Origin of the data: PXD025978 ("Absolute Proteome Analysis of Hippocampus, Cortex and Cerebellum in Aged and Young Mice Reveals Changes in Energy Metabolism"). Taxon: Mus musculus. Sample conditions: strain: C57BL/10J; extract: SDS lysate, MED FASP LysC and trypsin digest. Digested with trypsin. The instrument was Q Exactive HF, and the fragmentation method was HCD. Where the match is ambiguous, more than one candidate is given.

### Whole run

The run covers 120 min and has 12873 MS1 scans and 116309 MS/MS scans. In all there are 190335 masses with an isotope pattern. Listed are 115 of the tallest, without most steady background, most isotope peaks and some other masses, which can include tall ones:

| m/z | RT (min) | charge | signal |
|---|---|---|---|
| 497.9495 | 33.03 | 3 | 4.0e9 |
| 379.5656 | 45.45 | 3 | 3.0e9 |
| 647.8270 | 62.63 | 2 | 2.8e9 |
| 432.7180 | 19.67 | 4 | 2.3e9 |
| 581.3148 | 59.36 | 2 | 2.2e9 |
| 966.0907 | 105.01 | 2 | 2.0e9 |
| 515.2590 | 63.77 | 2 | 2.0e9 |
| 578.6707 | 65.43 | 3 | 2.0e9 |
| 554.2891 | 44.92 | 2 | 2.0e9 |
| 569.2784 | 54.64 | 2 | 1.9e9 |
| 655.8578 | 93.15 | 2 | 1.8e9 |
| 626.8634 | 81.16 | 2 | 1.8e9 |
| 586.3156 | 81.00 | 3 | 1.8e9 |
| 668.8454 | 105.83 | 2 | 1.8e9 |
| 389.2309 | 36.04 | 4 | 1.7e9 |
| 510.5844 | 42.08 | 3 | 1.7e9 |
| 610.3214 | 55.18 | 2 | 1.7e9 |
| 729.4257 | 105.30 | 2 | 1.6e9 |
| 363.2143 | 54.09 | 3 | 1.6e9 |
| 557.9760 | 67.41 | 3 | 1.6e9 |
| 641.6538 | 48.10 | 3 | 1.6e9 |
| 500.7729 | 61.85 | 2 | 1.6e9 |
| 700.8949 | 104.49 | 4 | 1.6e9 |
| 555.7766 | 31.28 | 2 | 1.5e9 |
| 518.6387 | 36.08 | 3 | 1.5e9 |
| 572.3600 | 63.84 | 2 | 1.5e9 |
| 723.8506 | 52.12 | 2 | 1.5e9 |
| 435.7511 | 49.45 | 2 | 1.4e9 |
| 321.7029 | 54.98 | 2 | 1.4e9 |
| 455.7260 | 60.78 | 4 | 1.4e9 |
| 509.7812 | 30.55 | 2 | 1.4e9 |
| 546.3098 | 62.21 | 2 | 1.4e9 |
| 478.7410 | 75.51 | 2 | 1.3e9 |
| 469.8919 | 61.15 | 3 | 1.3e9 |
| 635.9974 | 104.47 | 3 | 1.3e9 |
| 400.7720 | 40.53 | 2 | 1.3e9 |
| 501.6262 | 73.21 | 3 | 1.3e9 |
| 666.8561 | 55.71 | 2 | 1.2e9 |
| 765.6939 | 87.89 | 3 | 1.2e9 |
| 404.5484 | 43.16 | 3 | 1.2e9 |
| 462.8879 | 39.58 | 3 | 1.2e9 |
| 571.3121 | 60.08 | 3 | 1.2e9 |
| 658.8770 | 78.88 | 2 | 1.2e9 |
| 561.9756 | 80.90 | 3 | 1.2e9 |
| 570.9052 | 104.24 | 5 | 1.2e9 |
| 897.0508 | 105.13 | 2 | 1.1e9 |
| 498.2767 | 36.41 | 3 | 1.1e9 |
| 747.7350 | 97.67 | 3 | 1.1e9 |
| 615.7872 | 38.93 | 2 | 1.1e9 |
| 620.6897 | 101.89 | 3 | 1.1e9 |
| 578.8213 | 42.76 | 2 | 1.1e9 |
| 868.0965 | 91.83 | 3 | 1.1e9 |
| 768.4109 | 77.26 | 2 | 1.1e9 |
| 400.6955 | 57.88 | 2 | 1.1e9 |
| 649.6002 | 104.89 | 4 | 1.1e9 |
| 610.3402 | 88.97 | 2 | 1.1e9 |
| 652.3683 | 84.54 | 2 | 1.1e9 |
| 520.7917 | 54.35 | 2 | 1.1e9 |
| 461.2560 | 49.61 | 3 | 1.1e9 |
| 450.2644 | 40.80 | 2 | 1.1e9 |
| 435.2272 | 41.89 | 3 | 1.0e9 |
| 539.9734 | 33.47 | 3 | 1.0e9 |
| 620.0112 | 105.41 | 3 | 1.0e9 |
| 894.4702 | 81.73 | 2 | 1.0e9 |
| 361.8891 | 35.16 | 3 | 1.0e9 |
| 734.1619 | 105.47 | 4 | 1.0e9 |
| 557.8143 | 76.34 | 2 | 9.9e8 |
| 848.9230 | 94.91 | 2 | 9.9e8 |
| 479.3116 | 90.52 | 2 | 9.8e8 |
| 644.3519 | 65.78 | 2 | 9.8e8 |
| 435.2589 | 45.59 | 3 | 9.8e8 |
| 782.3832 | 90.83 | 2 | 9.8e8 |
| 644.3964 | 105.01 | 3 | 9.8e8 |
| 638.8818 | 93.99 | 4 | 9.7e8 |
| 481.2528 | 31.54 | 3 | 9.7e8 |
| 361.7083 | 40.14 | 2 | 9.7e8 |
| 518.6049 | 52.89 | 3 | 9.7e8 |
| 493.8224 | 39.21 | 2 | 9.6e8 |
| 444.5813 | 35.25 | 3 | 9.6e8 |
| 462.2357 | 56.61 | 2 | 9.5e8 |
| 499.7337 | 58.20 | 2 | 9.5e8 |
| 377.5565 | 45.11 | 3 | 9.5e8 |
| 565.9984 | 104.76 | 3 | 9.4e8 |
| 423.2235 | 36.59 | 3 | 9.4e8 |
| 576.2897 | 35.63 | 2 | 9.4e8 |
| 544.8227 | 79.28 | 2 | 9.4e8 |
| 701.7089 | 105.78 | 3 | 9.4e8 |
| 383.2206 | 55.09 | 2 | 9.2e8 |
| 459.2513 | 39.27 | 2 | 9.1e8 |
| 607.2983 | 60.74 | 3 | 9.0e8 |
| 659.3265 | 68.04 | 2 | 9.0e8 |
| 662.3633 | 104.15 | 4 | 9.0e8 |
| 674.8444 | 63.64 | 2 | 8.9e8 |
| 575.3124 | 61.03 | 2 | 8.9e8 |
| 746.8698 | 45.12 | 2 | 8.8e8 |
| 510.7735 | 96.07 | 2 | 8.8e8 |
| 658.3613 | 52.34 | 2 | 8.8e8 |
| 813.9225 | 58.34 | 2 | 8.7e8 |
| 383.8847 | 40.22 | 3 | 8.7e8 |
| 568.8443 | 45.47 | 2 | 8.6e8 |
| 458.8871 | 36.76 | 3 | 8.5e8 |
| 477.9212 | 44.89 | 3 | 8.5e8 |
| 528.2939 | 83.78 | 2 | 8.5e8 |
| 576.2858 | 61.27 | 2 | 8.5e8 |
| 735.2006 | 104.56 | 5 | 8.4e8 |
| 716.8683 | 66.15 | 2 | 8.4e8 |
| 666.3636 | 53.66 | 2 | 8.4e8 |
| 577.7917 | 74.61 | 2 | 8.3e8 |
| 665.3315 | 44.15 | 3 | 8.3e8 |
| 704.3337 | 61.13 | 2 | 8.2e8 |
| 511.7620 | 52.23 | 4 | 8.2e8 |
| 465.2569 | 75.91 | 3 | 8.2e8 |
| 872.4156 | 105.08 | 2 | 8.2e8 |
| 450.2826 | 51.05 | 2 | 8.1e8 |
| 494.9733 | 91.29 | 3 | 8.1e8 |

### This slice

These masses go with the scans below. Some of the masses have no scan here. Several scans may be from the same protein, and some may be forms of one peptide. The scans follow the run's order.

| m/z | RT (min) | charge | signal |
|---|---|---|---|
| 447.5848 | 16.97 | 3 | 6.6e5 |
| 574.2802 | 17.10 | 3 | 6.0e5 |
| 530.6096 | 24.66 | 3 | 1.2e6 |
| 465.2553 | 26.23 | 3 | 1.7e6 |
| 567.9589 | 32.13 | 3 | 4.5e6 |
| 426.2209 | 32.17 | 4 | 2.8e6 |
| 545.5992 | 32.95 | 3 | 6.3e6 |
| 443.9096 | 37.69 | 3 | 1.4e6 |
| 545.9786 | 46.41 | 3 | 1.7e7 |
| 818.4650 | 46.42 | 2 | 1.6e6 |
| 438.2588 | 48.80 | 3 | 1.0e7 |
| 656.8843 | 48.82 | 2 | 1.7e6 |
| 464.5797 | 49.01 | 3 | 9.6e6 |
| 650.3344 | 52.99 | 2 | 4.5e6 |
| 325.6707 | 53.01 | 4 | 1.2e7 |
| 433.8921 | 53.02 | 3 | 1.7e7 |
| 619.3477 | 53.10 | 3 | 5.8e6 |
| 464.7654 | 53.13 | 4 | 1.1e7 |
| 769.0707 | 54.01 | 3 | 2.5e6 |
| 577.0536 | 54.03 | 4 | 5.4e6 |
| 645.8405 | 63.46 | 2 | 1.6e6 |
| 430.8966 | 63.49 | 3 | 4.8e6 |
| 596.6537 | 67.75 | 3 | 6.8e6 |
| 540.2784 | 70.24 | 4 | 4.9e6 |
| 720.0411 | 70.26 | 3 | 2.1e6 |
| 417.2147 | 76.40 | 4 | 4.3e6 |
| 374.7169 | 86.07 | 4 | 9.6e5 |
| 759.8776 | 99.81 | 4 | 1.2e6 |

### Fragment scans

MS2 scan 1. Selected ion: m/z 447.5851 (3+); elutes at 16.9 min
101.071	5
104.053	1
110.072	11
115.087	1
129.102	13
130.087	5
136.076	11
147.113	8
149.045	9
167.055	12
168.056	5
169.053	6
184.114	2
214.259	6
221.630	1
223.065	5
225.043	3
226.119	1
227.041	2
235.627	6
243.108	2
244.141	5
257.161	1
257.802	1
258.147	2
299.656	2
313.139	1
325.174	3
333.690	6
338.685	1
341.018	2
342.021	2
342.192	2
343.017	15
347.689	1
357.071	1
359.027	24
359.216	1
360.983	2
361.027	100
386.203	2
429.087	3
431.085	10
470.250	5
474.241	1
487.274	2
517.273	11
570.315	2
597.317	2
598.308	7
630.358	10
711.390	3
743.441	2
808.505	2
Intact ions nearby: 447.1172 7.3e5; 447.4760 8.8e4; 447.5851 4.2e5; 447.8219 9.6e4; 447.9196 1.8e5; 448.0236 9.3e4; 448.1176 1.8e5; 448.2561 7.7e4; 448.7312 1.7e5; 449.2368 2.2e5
Call: ARNQQLINQQK
Confidence: confident
Source protein: Nucleoprotein TPR (Tpr, F6ZDS4)
Interpreted peaks: {"129.102": "y1-H2O", "517.273": "y4", "630.358": "y5", "147.113": "y1", "598.308": "b5", "235.627": "b4++", "130.087": "y1-NH3", "101.071": "immonium Q", "470.250": "b4", "711.390": "b6", "743.441": "y6", "342.192": "b3", "299.656": "b5++", "386.203": "y3-NH3", "258.147": "y2-NH3", "570.315": "a5", "347.689": "b6-NH3++", "257.161": "y2-H2O"}

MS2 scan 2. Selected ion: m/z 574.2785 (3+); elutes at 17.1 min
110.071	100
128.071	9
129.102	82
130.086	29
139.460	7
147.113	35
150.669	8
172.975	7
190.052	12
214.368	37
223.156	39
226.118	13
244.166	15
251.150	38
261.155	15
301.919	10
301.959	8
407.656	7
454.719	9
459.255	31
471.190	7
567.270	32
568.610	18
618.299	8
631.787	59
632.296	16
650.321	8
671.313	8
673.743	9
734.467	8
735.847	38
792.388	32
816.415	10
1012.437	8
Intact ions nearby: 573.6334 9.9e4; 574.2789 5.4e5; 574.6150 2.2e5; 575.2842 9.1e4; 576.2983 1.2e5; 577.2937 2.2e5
Call: HLEQRDEPQEPTNK
Confidence: confident
Source protein: Nucleoprotein TPR (Tpr, F6ZDS4)
Interpreted peaks: {"110.071": "immonium H", "129.102": "y1-H2O", "631.787": "b10++", "223.156": "a2", "735.847": "y12++", "251.150": "b2", "147.113": "y1", "792.388": "y13++", "567.270": "b9++", "459.255": "y4", "130.086": "y1-NH3", "568.610": "precursor-NH3+++", "261.155": "y2", "226.118": "int. PQ", "454.719": "b7++", "671.313": "y11++"}

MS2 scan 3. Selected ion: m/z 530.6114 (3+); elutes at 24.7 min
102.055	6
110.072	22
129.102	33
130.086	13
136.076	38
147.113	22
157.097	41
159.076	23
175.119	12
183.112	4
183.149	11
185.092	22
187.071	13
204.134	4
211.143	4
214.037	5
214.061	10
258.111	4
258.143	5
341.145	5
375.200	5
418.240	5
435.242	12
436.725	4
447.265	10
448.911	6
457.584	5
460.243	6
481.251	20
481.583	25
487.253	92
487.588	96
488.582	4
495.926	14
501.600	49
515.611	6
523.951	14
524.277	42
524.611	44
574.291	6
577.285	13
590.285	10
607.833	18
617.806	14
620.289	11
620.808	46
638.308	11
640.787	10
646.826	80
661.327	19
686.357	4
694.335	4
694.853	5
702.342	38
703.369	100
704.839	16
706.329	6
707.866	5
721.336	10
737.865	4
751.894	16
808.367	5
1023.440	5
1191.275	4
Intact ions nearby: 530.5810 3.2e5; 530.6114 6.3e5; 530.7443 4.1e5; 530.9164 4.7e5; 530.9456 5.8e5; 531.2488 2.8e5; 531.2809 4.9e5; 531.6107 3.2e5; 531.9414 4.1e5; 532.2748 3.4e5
Call: SPLLRSQSTSEQEK
Confidence: confident
Source protein: Breakpoint cluster region protein (Bcr, Q6PAJ1)
Interpreted peaks: {"703.369": "y12++", "646.826": "y11++", "501.600": "y13+++", "524.611": "precursor-H2O+++", "157.097": "a2", "129.102": "y1-H2O", "185.092": "b2", "147.113": "y1", "751.894": "y13++", "130.086": "y1-NH3", "435.242": "b8++", "638.308": "y11-NH3++", "620.289": "y5", "590.285": "y10++", "721.336": "y6", "102.055": "immonium E", "258.143": "y2-H2O", "694.853": "y12-NH3++", "808.367": "y7"}

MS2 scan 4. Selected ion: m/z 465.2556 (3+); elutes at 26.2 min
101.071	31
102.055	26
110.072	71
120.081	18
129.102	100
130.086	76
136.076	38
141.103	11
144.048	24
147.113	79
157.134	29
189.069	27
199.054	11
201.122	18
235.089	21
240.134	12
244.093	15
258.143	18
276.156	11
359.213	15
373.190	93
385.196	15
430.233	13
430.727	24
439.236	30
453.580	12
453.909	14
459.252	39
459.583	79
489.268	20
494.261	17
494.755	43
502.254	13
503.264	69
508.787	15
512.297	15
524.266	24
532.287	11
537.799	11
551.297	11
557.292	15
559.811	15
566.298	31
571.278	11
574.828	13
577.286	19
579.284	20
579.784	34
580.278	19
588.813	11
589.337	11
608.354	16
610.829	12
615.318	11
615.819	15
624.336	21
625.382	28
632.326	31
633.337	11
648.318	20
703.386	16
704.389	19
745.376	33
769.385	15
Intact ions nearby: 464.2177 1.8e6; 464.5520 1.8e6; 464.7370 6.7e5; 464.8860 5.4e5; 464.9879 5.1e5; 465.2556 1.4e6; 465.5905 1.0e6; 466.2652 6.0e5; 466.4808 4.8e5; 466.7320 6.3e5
Call: QNRLLHDQIEK
Confidence: confident
Source protein: Nucleoprotein TPR (Tpr, F6ZDS4)
Interpreted peaks: {"129.102": "y1-H2O", "147.113": "y1", "459.583": "precursor-NH3+++", "130.086": "y1-NH3", "110.072": "immonium H", "503.264": "b8++", "494.755": "b8-NH3++", "459.252": "precursor-H2O+++", "101.071": "a1", "632.326": "y5", "439.236": "b7++", "625.382": "b5", "102.055": "immonium E", "430.727": "b7-NH3++", "624.336": "b10++", "489.268": "y8-H2O++", "258.143": "y2-H2O", "494.261": "b8-H2O++", "608.354": "b5-NH3", "385.196": "y6++", "559.811": "b9++", "615.819": "b10-NH3++", "512.297": "b4", "244.093": "int. DQ", "769.385": "y6", "430.233": "b7-H2O++", "615.318": "b10-H2O++", "276.156": "y2", "551.297": "b9-NH3++"}

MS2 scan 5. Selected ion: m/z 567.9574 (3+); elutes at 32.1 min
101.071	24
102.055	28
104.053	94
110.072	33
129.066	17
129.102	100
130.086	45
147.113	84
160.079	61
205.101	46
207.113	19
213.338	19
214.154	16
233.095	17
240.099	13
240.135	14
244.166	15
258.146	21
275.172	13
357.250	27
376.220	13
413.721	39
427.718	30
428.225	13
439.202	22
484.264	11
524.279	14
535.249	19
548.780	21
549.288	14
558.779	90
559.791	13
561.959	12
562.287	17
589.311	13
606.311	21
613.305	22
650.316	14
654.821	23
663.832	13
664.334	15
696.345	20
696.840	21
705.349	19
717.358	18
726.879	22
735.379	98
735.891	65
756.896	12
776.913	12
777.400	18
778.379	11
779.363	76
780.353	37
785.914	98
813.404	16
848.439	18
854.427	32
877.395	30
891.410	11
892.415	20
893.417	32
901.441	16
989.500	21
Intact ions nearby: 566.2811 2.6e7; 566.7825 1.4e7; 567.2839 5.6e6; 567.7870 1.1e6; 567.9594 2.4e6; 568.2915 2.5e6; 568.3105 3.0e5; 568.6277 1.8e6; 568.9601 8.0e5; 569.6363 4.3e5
Call: MTSIRQHLEETTQK
Confidence: confident
Source protein: Nucleoprotein TPR (Tpr, F6ZDS4)
Interpreted peaks: {"129.102": "y1-H2O", "735.379": "y12++", "785.914": "y13++", "104.053": "immonium M", "147.113": "y1", "205.101": "a2", "130.086": "y1-NH3", "110.072": "immonium H", "854.427": "b7", "427.718": "b7++", "102.055": "immonium E", "101.071": "immonium Q", "654.821": "b11-H2O++", "613.305": "b10++", "726.879": "y12-NH3++", "258.146": "y2-NH3", "606.311": "y5", "548.780": "b9++", "705.349": "b12-H2O++", "777.400": "y13-NH3++", "717.358": "b6", "848.439": "y7", "562.287": "precursor-NH3+++", "233.095": "b2", "664.334": "b11++ isotope", "524.279": "y13+++", "275.172": "y2", "589.311": "b5", "376.220": "y3", "663.832": "b11++", "561.959": "precursor-H2O+++", "776.913": "y13-H2O++", "484.264": "b8++", "778.379": "b13++"}

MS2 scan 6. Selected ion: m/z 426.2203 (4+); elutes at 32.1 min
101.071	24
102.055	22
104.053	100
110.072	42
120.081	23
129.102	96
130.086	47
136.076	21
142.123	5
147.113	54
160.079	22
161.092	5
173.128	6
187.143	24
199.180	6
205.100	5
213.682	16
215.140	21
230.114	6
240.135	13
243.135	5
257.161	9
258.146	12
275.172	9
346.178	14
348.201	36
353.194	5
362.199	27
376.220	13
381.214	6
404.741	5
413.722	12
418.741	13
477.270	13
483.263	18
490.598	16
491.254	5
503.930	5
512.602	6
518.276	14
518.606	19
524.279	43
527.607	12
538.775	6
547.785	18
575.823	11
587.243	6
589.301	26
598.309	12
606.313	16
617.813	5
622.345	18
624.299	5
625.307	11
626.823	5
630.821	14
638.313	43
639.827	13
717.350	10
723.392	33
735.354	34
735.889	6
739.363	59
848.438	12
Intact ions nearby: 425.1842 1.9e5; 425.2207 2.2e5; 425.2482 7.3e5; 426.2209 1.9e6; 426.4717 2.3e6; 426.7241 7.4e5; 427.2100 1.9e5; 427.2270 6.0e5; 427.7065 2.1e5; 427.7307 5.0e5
Same neutral mass as scan 5, in a different charge state and at about the same time. The peaks in common include that scan's y1, y2, y3, y5, y7 and y13+++.
Call: MTSIRQHLEETTQK
Confidence: confident
Source protein: Nucleoprotein TPR (Tpr, F6ZDS4)
Interpreted peaks: {"104.053": "immonium M", "129.102": "y1-H2O", "147.113": "y1", "130.086": "y1-NH3", "524.279": "y13+++", "110.072": "immonium H", "735.354": "y6", "101.071": "immonium Q", "102.055": "immonium E", "606.313": "y5", "490.598": "y12+++", "477.270": "y4", "376.220": "y3", "848.438": "y7", "258.146": "y2-NH3", "717.350": "y6-H2O", "257.161": "y2-H2O", "275.172": "y2", "205.100": "a2", "626.823": "y10-NH3++"}

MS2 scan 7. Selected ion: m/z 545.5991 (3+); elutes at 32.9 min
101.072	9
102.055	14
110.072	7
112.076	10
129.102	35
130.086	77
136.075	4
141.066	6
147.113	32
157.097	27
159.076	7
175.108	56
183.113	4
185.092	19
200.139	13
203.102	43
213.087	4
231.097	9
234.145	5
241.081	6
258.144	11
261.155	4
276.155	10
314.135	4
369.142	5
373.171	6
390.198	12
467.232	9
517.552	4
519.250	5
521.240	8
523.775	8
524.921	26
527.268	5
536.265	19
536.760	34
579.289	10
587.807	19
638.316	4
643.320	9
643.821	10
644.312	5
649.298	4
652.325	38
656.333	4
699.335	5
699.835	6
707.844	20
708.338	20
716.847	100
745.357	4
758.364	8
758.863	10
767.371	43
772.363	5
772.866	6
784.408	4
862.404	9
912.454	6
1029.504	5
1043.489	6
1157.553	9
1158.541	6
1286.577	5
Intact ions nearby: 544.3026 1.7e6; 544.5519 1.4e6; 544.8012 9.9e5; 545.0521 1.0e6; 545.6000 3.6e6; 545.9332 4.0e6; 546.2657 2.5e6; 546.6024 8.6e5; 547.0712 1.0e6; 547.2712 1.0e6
Call: TTEEQLRQQMNEK
Confidence: confident
Source protein: Nucleoprotein TPR (Tpr, F6ZDS4)
Interpreted peaks: {"716.847": "y11++", "130.086": "y1-NH3", "175.108": "a2", "767.371": "y12++", "203.102": "b2", "652.325": "y10++", "129.102": "y1-H2O", "147.113": "y1", "708.338": "y11-NH3++", "707.844": "y11-H2O++", "587.807": "y9++", "185.092": "b2-H2O", "102.055": "immonium E", "390.198": "y3", "258.144": "y2-H2O", "758.863": "y12-NH3++", "579.289": "y9-NH3++", "643.821": "y10-H2O++ isotope", "276.155": "y2", "231.097": "int. TE", "101.072": "immonium Q", "467.232": "y7++", "643.320": "y10-H2O++", "523.775": "y8++", "758.364": "y12-H2O++", "521.240": "y4", "373.171": "y3-NH3", "314.135": "b3-H2O", "213.087": "int. TE-H2O", "649.298": "y5"}

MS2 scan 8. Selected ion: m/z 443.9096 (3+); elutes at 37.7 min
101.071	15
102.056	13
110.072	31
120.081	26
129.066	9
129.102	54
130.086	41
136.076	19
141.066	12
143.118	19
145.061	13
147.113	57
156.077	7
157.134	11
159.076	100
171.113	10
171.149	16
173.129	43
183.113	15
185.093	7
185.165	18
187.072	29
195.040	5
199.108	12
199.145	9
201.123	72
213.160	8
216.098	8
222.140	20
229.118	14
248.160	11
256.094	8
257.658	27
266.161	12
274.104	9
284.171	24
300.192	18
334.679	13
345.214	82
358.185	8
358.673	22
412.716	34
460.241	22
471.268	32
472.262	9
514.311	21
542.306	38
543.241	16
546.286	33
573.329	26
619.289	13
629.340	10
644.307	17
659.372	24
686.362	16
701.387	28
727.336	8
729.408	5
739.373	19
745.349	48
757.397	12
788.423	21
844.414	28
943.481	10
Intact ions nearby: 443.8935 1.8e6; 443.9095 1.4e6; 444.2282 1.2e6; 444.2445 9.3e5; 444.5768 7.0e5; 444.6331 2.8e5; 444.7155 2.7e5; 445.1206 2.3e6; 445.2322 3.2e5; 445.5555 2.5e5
Call: GRGSLASGALDPTK
Confidence: confident
Source protein: Breakpoint cluster region protein (Bcr, Q6PAJ1)
Interpreted peaks: {"345.214": "y3", "147.113": "y1", "129.102": "y1-H2O", "130.086": "y1-NH3", "542.306": "b6", "471.268": "b5", "701.387": "y7", "573.329": "y5", "460.241": "y4", "788.423": "y8", "514.311": "a6", "686.362": "b8", "334.679": "b8-H2O++", "757.397": "b9", "248.160": "y2", "629.340": "b7", "216.098": "int. ASG", "358.185": "b4"}
Another precursor seems to contribute: DASLVVTTSGDHK (3+, m/z 443.89): b2 187.072, b3 274.104, y2 284.171, y7 745.349, y8 844.414, y9 943.481

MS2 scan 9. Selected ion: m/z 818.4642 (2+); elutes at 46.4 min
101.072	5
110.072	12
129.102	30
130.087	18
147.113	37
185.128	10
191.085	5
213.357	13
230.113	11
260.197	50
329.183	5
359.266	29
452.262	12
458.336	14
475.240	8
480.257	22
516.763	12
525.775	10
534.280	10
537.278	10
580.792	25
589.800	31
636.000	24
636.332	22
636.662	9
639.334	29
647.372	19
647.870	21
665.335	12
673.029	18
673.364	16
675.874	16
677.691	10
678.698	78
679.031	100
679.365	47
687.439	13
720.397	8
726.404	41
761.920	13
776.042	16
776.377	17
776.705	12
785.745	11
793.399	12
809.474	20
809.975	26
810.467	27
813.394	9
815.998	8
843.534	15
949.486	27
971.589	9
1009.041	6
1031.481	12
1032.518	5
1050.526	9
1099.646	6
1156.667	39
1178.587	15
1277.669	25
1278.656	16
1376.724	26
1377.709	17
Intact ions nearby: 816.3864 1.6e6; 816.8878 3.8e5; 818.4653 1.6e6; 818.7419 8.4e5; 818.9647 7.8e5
Call: IATGHGQQGVTQVVLK
Confidence: confident
Source protein: Host cell factor 1 (Hcfc1, Q61191)
Interpreted peaks: {"260.197": "y2", "726.404": "y14++", "1156.667": "y11", "147.113": "y1", "589.800": "b12++", "129.102": "y1-H2O", "359.266": "y3", "639.334": "b13++", "949.486": "b10", "1376.724": "b14", "580.792": "b12-H2O++", "1277.669": "b13", "480.257": "b5", "647.870": "y12++ isotope", "647.372": "y12++", "130.087": "y1-NH3", "776.377": "b8-NH3", "675.874": "y13++", "1178.587": "b12", "843.534": "y8", "458.336": "y4", "687.439": "y6", "761.920": "y15++", "793.399": "b8", "665.335": "b7", "452.262": "a5", "110.072": "immonium H", "516.763": "b11-H2O++", "230.113": "int. TQ", "537.278": "b6", "185.128": "b2", "525.775": "b11++", "971.589": "y9", "1050.526": "b11", "475.240": "b10++", "1099.646": "y10", "101.072": "immonium Q", "1032.518": "b11-H2O", "329.183": "int. VTQ"}

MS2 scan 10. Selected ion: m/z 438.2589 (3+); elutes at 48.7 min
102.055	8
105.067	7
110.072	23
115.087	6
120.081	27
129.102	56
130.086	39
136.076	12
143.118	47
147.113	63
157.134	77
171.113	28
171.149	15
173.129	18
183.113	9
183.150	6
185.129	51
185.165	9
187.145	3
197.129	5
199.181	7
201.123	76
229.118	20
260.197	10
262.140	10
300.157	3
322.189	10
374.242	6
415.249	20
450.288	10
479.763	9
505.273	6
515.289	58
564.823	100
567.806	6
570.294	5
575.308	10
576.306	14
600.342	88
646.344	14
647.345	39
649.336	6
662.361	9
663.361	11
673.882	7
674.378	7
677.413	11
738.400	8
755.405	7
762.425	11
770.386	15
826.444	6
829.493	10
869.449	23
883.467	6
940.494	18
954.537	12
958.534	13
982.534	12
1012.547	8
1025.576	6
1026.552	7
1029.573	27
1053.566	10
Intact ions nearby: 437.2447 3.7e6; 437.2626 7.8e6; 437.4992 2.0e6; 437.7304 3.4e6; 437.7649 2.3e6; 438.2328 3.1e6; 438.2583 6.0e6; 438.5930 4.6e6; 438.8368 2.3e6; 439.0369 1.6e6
Call: LAVAEVRAENLK
Confidence: confident
Source protein: Nucleoprotein TPR (Tpr, F6ZDS4)
Interpreted peaks: {"564.823": "y10++", "600.342": "y11++", "157.134": "a2", "201.123": "int. EV-CO", "147.113": "y1", "515.289": "y9++", "129.102": "y1-H2O", "185.129": "b2", "143.118": "int. AV-CO", "130.086": "y1-NH3", "171.113": "int. AV", "1029.573": "y9", "415.249": "y7++", "229.118": "int. EV", "958.534": "y8", "1053.566": "b10", "260.197": "y2", "829.493": "y7", "1012.547": "y9-NH3", "102.055": "immonium E", "374.242": "y3", "1025.576": "a10", "300.157": "int. VAE"}

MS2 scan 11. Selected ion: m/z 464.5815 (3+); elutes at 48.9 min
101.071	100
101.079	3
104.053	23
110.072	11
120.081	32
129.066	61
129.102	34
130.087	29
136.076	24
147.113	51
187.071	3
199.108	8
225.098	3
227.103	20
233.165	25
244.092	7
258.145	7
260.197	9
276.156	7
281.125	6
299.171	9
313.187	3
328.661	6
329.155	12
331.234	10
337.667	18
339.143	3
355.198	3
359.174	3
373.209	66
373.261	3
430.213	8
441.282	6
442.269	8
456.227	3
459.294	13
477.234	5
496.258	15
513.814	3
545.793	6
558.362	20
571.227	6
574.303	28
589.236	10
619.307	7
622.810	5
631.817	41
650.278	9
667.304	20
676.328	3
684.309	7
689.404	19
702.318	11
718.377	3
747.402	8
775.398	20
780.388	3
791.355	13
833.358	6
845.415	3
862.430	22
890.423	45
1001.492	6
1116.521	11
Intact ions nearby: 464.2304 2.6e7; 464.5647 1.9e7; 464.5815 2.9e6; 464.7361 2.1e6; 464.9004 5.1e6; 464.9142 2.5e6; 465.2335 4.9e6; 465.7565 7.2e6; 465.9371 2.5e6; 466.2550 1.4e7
Call: none found
Seems to contain ions of: YSHNSLMVQAIK (3+, m/z 464.25): y1 147.113, y2 260.197, y3 331.234, y4 459.294, y5 558.362, b5 589.236, y6 689.404, b6 702.318, b7 833.358

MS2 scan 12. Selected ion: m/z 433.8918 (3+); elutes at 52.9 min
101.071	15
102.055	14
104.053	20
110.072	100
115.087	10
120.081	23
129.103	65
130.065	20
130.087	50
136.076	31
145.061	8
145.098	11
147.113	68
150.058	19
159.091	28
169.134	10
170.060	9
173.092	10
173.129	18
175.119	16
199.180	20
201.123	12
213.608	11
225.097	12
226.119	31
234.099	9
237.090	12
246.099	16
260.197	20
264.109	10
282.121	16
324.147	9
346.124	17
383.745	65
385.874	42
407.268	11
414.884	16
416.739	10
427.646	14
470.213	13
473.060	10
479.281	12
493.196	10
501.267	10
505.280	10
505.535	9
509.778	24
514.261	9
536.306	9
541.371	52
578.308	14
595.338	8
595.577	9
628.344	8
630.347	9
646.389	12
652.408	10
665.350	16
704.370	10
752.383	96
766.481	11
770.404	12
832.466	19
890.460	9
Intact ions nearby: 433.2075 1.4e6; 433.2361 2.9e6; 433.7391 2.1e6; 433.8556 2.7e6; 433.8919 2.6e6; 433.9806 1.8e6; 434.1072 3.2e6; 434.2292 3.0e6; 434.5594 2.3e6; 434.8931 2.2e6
Call: GSHWWERLTK
Confidence: confident
Source protein: Very-long-chain (3R)-3-hydroxyacyl-CoA dehydratase 3 (Hacd3, Q8K2C9)
Interpreted peaks: {"110.072": "immonium H", "147.113": "y1", "129.103": "y1-H2O", "130.087": "y1-NH3", "385.874": "y8+++", "159.091": "immonium W", "509.778": "y7++", "832.466": "y6", "282.121": "b3", "414.884": "y9+++", "102.055": "immonium E", "578.308": "y8++", "470.213": "b7++", "646.389": "y5", "264.109": "b3-H2O", "501.267": "y7-NH3++", "416.739": "y6++", "145.061": "b2"}

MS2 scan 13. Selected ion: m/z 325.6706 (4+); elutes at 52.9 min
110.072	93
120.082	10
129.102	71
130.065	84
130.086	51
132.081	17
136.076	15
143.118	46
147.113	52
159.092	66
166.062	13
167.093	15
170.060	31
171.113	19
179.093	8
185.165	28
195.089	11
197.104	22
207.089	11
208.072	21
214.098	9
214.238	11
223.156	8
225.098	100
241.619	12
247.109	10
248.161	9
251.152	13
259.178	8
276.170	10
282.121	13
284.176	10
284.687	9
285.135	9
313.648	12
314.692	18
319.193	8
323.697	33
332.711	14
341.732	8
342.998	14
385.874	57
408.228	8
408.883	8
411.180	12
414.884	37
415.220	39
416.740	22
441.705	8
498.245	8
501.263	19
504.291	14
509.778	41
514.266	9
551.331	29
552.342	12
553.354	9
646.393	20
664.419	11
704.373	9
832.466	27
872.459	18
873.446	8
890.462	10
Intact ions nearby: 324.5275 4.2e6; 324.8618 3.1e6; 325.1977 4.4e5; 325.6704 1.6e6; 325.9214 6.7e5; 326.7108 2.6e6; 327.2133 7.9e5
The same neutral mass as scan 12, in a different charge state and at about the same time. Recurring here: that scan's b3, y1, y5, y6, y6++, y7++, y8+++ and y9+++.
Call: GSHWWERLTK
Confidence: confident
Source protein: Very-long-chain (3R)-3-hydroxyacyl-CoA dehydratase 3 (Hacd3, Q8K2C9)
Interpreted peaks: {"110.072": "immonium H", "129.102": "y1-H2O", "159.092": "immonium W", "385.874": "y8+++", "147.113": "y1", "130.086": "y1-NH3", "509.778": "y7++", "415.220": "y9+++ isotope", "414.884": "y9+++", "323.697": "y5++", "832.466": "y6", "416.740": "y6++", "646.393": "y5", "501.263": "y7-NH3++", "314.692": "y5-H2O++", "282.121": "b3", "411.180": "int. SHW", "248.161": "y2", "259.178": "y4++", "408.228": "y6-NH3++"}

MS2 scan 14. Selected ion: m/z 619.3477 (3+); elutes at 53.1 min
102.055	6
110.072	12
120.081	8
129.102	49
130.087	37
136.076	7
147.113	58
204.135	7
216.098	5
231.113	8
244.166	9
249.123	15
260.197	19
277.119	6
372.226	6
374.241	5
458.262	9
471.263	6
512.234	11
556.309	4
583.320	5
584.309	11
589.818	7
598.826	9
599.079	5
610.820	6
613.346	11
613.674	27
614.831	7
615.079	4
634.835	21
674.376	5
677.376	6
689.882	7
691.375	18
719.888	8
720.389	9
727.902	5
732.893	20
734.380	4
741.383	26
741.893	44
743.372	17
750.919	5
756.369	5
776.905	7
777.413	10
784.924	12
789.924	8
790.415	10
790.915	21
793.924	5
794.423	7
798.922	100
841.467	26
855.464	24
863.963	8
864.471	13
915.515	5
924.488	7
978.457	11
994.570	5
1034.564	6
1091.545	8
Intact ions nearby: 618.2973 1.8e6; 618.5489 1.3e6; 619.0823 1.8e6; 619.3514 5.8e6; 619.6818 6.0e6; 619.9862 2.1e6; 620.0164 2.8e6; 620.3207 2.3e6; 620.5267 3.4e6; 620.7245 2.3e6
Call: LRLEREGSPETLTNLK
Confidence: confident
Source protein: Very-long-chain (3R)-3-hydroxyacyl-CoA dehydratase 3 (Hacd3, Q8K2C9)
Interpreted peaks: {"798.922": "b14++", "147.113": "y1", "129.102": "y1-H2O", "741.893": "b13++", "130.087": "y1-NH3", "613.674": "precursor-NH3+++", "855.464": "b15++", "634.835": "b11++", "732.893": "b13-H2O++", "260.197": "y2", "691.375": "b12++", "784.924": "y14-H2O++", "613.346": "precursor-H2O+++", "584.309": "b10++", "790.415": "b14-NH3++", "458.262": "y8++", "789.924": "b14-H2O++", "924.488": "b8-NH3", "794.423": "y14++ isotope", "102.055": "immonium E", "471.263": "b8++", "915.515": "y8", "374.241": "y3", "793.924": "y14++", "216.098": "int. TN"}

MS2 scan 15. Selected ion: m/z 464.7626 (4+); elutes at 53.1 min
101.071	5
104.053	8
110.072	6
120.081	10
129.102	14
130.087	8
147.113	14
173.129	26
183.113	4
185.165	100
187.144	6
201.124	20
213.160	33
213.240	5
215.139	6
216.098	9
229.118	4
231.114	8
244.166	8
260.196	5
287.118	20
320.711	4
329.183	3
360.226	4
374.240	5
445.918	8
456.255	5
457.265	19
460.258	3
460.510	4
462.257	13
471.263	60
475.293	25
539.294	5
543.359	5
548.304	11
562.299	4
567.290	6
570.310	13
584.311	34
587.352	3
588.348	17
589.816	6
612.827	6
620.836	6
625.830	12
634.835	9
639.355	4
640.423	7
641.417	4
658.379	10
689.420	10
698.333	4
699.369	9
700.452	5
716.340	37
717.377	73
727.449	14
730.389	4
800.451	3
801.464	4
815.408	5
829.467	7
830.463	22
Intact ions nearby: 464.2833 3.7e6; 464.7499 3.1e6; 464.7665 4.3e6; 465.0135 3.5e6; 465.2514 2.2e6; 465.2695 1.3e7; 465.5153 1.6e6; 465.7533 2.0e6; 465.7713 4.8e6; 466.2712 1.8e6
The same neutral mass as scan 14, at another charge and at about the same time. The peaks in common include scan 14's b8++, b10++, b11++, y1, y2 and y3.
Call: LRLEREGSPETLTNLK
Confidence: probable
Source protein: Very-long-chain (3R)-3-hydroxyacyl-CoA dehydratase 3 (Hacd3, Q8K2C9)
Interpreted peaks: {"471.263": "b8++", "584.311": "b10++", "475.293": "y4", "147.113": "y1", "129.102": "y1-H2O", "462.257": "b8-H2O++", "625.830": "b11-H2O++", "689.420": "y6", "634.835": "b11++", "130.087": "y1-NH3", "374.240": "y3", "260.196": "y2", "460.510": "precursor-NH3++++", "800.451": "y7-H2O", "329.183": "int. LTN", "460.258": "precursor-H2O++++"}

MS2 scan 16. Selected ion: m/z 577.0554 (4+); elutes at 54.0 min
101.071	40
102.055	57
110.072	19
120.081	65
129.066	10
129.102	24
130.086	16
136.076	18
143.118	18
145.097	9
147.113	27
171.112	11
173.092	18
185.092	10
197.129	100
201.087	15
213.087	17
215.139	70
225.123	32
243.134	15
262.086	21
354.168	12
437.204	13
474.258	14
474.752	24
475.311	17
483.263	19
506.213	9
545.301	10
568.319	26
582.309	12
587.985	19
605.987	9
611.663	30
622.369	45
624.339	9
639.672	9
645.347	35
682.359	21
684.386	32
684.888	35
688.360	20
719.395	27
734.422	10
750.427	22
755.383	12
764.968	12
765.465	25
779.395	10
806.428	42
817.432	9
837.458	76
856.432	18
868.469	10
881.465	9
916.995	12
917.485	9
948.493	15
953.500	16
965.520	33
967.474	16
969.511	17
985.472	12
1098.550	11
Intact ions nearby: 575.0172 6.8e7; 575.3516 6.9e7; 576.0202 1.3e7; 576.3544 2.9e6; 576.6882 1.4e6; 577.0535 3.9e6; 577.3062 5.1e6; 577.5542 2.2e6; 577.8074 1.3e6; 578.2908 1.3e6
Call: ELETAQDRNLGIQSQFTRAK
Confidence: confident
Source protein: Nucleoprotein TPR (Tpr, F6ZDS4)
Interpreted peaks: {"837.458": "y7", "215.139": "a2", "120.081": "immonium F", "102.055": "a1", "622.369": "y5", "101.071": "immonium Q", "645.347": "y17+++", "965.520": "y8", "225.123": "b2-H2O", "611.663": "y16+++", "147.113": "y1", "568.319": "y10++", "129.102": "y1-H2O", "474.752": "y8-NH3++", "750.427": "y6", "688.360": "y18+++", "483.263": "y8++", "587.985": "y15+++", "173.092": "int. TA", "143.118": "int. LG-CO", "130.086": "y1-NH3", "948.493": "y8-NH3", "243.134": "b2", "474.258": "y8-H2O++", "354.168": "b3-H2O", "916.995": "y16++", "171.112": "int. LG", "545.301": "y14+++", "881.465": "y15++", "145.097": "int. TA-CO"}

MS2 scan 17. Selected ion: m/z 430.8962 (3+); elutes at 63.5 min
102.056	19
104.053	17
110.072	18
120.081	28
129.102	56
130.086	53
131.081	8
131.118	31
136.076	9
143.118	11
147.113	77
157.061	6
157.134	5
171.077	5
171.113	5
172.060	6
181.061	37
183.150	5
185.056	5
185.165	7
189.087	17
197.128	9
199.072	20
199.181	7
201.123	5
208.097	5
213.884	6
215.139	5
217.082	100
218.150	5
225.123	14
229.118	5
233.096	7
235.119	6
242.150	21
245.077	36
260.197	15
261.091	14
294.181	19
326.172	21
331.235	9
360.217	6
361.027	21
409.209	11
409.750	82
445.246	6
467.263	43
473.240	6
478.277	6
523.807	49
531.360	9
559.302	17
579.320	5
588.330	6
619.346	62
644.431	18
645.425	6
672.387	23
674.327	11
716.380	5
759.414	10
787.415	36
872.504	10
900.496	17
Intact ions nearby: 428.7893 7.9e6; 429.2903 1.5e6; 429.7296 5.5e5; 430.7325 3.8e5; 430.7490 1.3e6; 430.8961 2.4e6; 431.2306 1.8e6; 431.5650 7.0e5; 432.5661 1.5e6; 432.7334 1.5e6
Call: DELDVRMTALK
Confidence: confident
Source protein: Nucleoprotein TPR (Tpr, F6ZDS4)
Interpreted peaks: {"217.082": "a2", "409.750": "y7++", "147.113": "y1", "129.102": "y1-H2O", "130.086": "y1-NH3", "523.807": "y9++", "467.263": "y8++", "245.077": "b2", "102.056": "immonium E", "104.053": "immonium M", "260.197": "y2", "331.235": "y3", "233.096": "int. MT", "360.217": "y6++", "588.330": "y10++", "229.118": "int. LD", "201.123": "int. LD-CO", "579.320": "y10-H2O++"}

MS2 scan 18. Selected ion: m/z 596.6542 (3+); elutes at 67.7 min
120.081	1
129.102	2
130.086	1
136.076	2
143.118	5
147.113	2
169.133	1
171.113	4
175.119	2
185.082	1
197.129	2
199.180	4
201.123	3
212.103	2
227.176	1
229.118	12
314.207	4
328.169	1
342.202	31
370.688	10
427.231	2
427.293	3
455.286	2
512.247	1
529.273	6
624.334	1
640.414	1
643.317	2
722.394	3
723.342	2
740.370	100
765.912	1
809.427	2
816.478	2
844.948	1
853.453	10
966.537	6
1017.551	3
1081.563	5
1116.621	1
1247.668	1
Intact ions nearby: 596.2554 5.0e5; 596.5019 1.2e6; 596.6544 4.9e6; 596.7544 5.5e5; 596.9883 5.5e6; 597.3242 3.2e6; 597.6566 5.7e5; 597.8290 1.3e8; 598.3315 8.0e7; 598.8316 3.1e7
Call: VASSPVMVSNPATRMLK
Confidence: probable
Source protein: Host cell factor 1 (Hcfc1, Q61191)
Interpreted peaks: {"143.118": "a2", "171.113": "b2", "722.394": "y13++", "1017.551": "y9", "816.478": "y7", "147.113": "y1", "809.427": "y15++", "129.102": "y1-H2O", "1247.668": "y11", "844.948": "y16++", "130.086": "y1-NH3", "1116.621": "y10", "624.334": "y11++", "765.912": "y14++"}

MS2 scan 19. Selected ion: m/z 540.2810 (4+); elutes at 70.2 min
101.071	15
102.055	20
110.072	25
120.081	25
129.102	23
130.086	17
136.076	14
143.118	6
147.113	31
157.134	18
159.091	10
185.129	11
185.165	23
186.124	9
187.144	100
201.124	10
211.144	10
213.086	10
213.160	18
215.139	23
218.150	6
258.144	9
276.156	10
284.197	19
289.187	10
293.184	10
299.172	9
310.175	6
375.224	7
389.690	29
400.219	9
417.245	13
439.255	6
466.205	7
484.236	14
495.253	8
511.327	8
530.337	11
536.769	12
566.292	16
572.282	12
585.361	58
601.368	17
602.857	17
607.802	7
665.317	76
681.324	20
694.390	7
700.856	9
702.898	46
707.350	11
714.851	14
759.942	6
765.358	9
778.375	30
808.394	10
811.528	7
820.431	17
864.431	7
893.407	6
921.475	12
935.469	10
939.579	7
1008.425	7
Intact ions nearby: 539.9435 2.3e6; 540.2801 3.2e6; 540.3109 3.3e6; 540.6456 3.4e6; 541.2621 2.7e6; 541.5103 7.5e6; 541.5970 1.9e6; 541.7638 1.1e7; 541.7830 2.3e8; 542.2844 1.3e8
Call: YERELMLHAADVEALQAAK
Confidence: confident
Source protein: Nucleoprotein TPR (Tpr, F6ZDS4)
Interpreted peaks: {"665.317": "b11++", "147.113": "y1", "110.072": "immonium H", "129.102": "y1-H2O", "102.055": "immonium E", "130.086": "y1-NH3", "601.368": "y6", "101.071": "immonium Q", "714.851": "b12++", "136.076": "immonium Y", "417.245": "y4", "572.282": "b9++", "536.769": "b8++", "201.124": "y2-NH3", "935.469": "b7", "289.187": "y3", "400.219": "y4-NH3", "607.802": "b10++", "218.150": "y2"}
Another precursor seems to contribute: VIAINVDDPDAANYK (3+, m/z 539.94): b2 213.160, b3 284.197, y2 310.175, y4 495.253, b5 511.327, y5 566.292, y6 681.324, y7 778.375, y9 1008.425

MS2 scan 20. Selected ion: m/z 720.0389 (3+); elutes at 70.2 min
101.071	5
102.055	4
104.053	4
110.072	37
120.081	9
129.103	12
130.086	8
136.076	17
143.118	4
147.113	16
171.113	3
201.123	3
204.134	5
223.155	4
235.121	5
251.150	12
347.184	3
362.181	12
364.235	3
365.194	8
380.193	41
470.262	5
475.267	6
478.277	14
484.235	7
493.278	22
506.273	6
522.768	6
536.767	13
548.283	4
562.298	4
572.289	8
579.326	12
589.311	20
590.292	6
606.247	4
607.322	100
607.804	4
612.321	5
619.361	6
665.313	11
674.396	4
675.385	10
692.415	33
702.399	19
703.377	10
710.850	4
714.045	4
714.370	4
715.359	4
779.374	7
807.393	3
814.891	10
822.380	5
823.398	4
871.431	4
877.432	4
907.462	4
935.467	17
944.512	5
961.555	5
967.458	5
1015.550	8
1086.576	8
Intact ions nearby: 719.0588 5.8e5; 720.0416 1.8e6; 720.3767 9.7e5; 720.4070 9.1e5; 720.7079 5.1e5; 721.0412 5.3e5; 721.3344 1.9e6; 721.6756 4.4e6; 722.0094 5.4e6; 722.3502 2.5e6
The same neutral mass as scan 19, at another charge and at about the same time. Shared peaks include scan 19's b7, b8++, b9++, b10++, b11++ and y1.
Call: YERELMLHAADVEALQAAK
Confidence: confident
Source protein: Nucleoprotein TPR (Tpr, F6ZDS4)
Interpreted peaks: {"110.072": "immonium H", "935.467": "b7", "136.076": "immonium Y", "147.113": "y1", "536.767": "b8++", "129.103": "y1-H2O", "665.313": "b11++", "814.891": "b14++", "572.289": "b9++", "1015.550": "y10", "130.086": "y1-NH3", "1086.576": "y11", "779.374": "b13++", "944.512": "y9", "612.321": "y12++", "101.071": "immonium Q", "822.380": "b6", "104.053": "immonium M", "714.370": "precursor-NH3+++", "871.431": "b15++", "102.055": "immonium E", "714.045": "precursor-H2O+++", "607.804": "b10++", "201.123": "y2-NH3"}

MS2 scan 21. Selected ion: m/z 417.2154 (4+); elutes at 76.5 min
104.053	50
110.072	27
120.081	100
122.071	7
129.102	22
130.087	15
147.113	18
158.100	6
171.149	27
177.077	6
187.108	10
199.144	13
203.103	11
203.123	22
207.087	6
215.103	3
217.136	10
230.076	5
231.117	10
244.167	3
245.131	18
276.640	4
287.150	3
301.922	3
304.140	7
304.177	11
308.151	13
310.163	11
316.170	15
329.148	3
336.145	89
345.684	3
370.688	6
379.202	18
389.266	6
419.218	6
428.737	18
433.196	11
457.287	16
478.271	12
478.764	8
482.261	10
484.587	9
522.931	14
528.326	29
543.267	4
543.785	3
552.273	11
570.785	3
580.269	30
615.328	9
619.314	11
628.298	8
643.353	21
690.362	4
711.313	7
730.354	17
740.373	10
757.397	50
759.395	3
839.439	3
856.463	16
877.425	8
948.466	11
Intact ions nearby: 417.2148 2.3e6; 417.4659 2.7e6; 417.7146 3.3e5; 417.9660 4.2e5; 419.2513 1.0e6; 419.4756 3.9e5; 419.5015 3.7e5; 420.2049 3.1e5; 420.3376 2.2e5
Call: VDVRMIDFAHSTFK
Confidence: confident
Source protein: Inositol hexakisphosphate kinase 1 (Ip6k1, Q6PD10)
Interpreted peaks: {"120.081": "immonium F", "104.053": "immonium M", "110.072": "immonium H", "129.102": "y1-H2O", "147.113": "y1", "130.087": "y1-NH3", "522.931": "y13+++", "310.163": "y5++", "619.314": "y5", "187.108": "a2", "482.261": "y4", "484.587": "y12+++", "419.218": "y7++", "690.362": "y6", "215.103": "b2", "345.684": "y6++"}

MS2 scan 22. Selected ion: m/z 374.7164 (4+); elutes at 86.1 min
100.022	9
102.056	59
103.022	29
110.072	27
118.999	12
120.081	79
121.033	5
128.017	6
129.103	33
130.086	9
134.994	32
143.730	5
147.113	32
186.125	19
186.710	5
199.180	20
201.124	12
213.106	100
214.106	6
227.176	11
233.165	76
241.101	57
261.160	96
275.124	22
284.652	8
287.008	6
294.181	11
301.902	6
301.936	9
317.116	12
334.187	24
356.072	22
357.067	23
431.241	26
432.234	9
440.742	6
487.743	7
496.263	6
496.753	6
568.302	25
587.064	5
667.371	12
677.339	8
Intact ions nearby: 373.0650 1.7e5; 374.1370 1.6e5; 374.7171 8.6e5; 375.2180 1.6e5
Call: FLLLENVVHHFK
Confidence: confident
Source protein: Inositol hexakisphosphate kinase 1 (Ip6k1, Q6PD10)
Interpreted peaks: {"261.160": "b2", "120.081": "immonium F", "233.165": "a2", "102.056": "immonium E", "129.103": "y1-H2O", "147.113": "y1", "110.072": "immonium H", "431.241": "y3", "568.302": "y4", "334.187": "y5++", "275.124": "int. HH", "199.180": "int. LL-CO", "667.371": "y5", "294.181": "y2", "227.176": "int. LL", "130.086": "y1-NH3", "432.234": "y7-NH3++", "284.652": "y4++", "496.753": "y8-NH3++", "496.263": "y8-H2O++", "440.742": "y7++"}

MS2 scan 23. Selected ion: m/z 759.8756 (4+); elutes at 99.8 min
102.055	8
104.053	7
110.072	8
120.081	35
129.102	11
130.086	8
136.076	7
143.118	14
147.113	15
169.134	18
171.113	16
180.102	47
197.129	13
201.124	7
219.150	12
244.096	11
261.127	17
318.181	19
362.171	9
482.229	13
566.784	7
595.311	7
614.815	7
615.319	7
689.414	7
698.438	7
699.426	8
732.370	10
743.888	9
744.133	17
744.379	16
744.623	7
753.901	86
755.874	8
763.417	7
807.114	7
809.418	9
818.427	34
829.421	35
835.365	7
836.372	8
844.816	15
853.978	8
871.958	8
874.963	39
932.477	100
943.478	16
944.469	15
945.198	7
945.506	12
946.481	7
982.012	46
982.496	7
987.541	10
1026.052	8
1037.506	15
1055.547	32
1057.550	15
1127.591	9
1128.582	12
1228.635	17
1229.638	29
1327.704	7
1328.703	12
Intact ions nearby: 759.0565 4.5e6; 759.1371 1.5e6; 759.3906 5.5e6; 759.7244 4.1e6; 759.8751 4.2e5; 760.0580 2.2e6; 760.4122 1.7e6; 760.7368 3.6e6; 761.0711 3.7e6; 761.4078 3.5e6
Call: RPLFLAPDFDRWLDESDAEM[+15.9949]ELRAK
Confidence: probable
Source protein: Very-long-chain (3R)-3-hydroxyacyl-CoA dehydratase 3 (Hacd3, Q8K2C9)
Interpreted peaks: {"120.081": "immonium F", "147.113": "y1", "1037.506": "b17++", "1328.703": "b11", "129.102": "y1-H2O", "102.055": "immonium E", "871.958": "b14++", "130.086": "y1-NH3", "201.124": "y2-NH3", "946.481": "y8-NH3", "104.053": "immonium M", "763.417": "y6", "698.438": "b6"}
Another precursor seems to contribute: LM[+15.9949]NESLMLVTALNPHIGYDK (3+, m/z 759.05): b2 261.127, y4 482.229, y5 595.311, y6 732.370, y7 829.421, y10 1127.591, y11 1228.635, y12 1327.704

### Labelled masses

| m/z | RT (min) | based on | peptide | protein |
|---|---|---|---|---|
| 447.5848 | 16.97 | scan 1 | ARNQQLINQQK | Tpr |
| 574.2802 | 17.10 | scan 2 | HLEQRDEPQEPTNK | Tpr |
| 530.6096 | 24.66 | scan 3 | SPLLRSQSTSEQEK | Bcr |
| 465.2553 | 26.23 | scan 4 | QNRLLHDQIEK | Tpr |
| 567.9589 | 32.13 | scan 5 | MTSIRQHLEETTQK | Tpr |
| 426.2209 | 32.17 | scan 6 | MTSIRQHLEETTQK | Tpr |
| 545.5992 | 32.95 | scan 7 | TTEEQLRQQMNEK | Tpr |
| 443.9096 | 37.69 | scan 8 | GRGSLASGALDPTK | Bcr |
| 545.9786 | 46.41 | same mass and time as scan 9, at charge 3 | IATGHGQQGVTQVVLK | Hcfc1 |
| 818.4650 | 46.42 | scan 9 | IATGHGQQGVTQVVLK | Hcfc1 |
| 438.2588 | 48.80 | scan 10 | LAVAEVRAENLK | Tpr |
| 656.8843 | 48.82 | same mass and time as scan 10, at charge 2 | LAVAEVRAENLK | Tpr |
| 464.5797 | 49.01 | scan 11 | unassigned | - |
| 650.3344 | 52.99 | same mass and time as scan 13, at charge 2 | GSHWWERLTK | Hacd3 |
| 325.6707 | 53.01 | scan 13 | GSHWWERLTK | Hacd3 |
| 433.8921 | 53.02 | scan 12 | GSHWWERLTK | Hacd3 |
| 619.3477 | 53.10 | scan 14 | LRLEREGSPETLTNLK | Hacd3 |
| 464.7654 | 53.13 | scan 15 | LRLEREGSPETLTNLK | Hacd3 |
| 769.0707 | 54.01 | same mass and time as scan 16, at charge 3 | ELETAQDRNLGIQSQFTRAK | Tpr |
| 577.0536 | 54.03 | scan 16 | ELETAQDRNLGIQSQFTRAK | Tpr |
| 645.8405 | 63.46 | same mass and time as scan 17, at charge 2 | DELDVRMTALK | Tpr |
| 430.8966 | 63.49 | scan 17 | DELDVRMTALK | Tpr |
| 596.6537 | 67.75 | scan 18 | VASSPVMVSNPATRMLK | Hcfc1 |
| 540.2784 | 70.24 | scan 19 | YERELMLHAADVEALQAAK | Tpr |
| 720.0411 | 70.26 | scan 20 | YERELMLHAADVEALQAAK | Tpr |
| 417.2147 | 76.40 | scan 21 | VDVRMIDFAHSTFK | Ip6k1 |
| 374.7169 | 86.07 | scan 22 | FLLLENVVHHFK | Ip6k1 |
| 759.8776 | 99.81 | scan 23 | RPLFLAPDFDRWLDESDAEM[+15.9949]ELRAK | Hacd3 |

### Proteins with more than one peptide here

- Scans 1, 2, 4, 5, 6, 7, 10, 16, 17, 19 and 20: 9 peptides of Nucleoprotein TPR (Tpr, F6ZDS4). These scans cover residues 172-191, 848-859, 1156-1174, 1180-1193, 1229-1239, 1411-1421, 1610-1622, 1663-1673 and 1694-1707 of its 2431 residues.
- Scans 3 and 8: 2 peptides of Breakpoint cluster region protein (Bcr, Q6PAJ1). These scans cover residues 296-309 and 472-485 of its 1270 residues.
- Scans 9 and 18: 2 peptides of Host cell factor 1 (Hcfc1, Q61191). These scans cover residues 595-611 and 821-836 of its 2045 residues.
- Scans 12, 13, 14, 15 and 23: 3 peptides of Very-long-chain (3R)-3-hydroxyacyl-CoA dehydratase 3 (Hacd3, Q8K2C9). These scans cover residues 86-95, 99-123 and 131-146 of its 362 residues.
- Scans 21 and 22: 2 peptides of Inositol hexakisphosphate kinase 1 (Ip6k1, Q6PD10). These scans cover residues 207-218 and 385-398 of its 433 residues.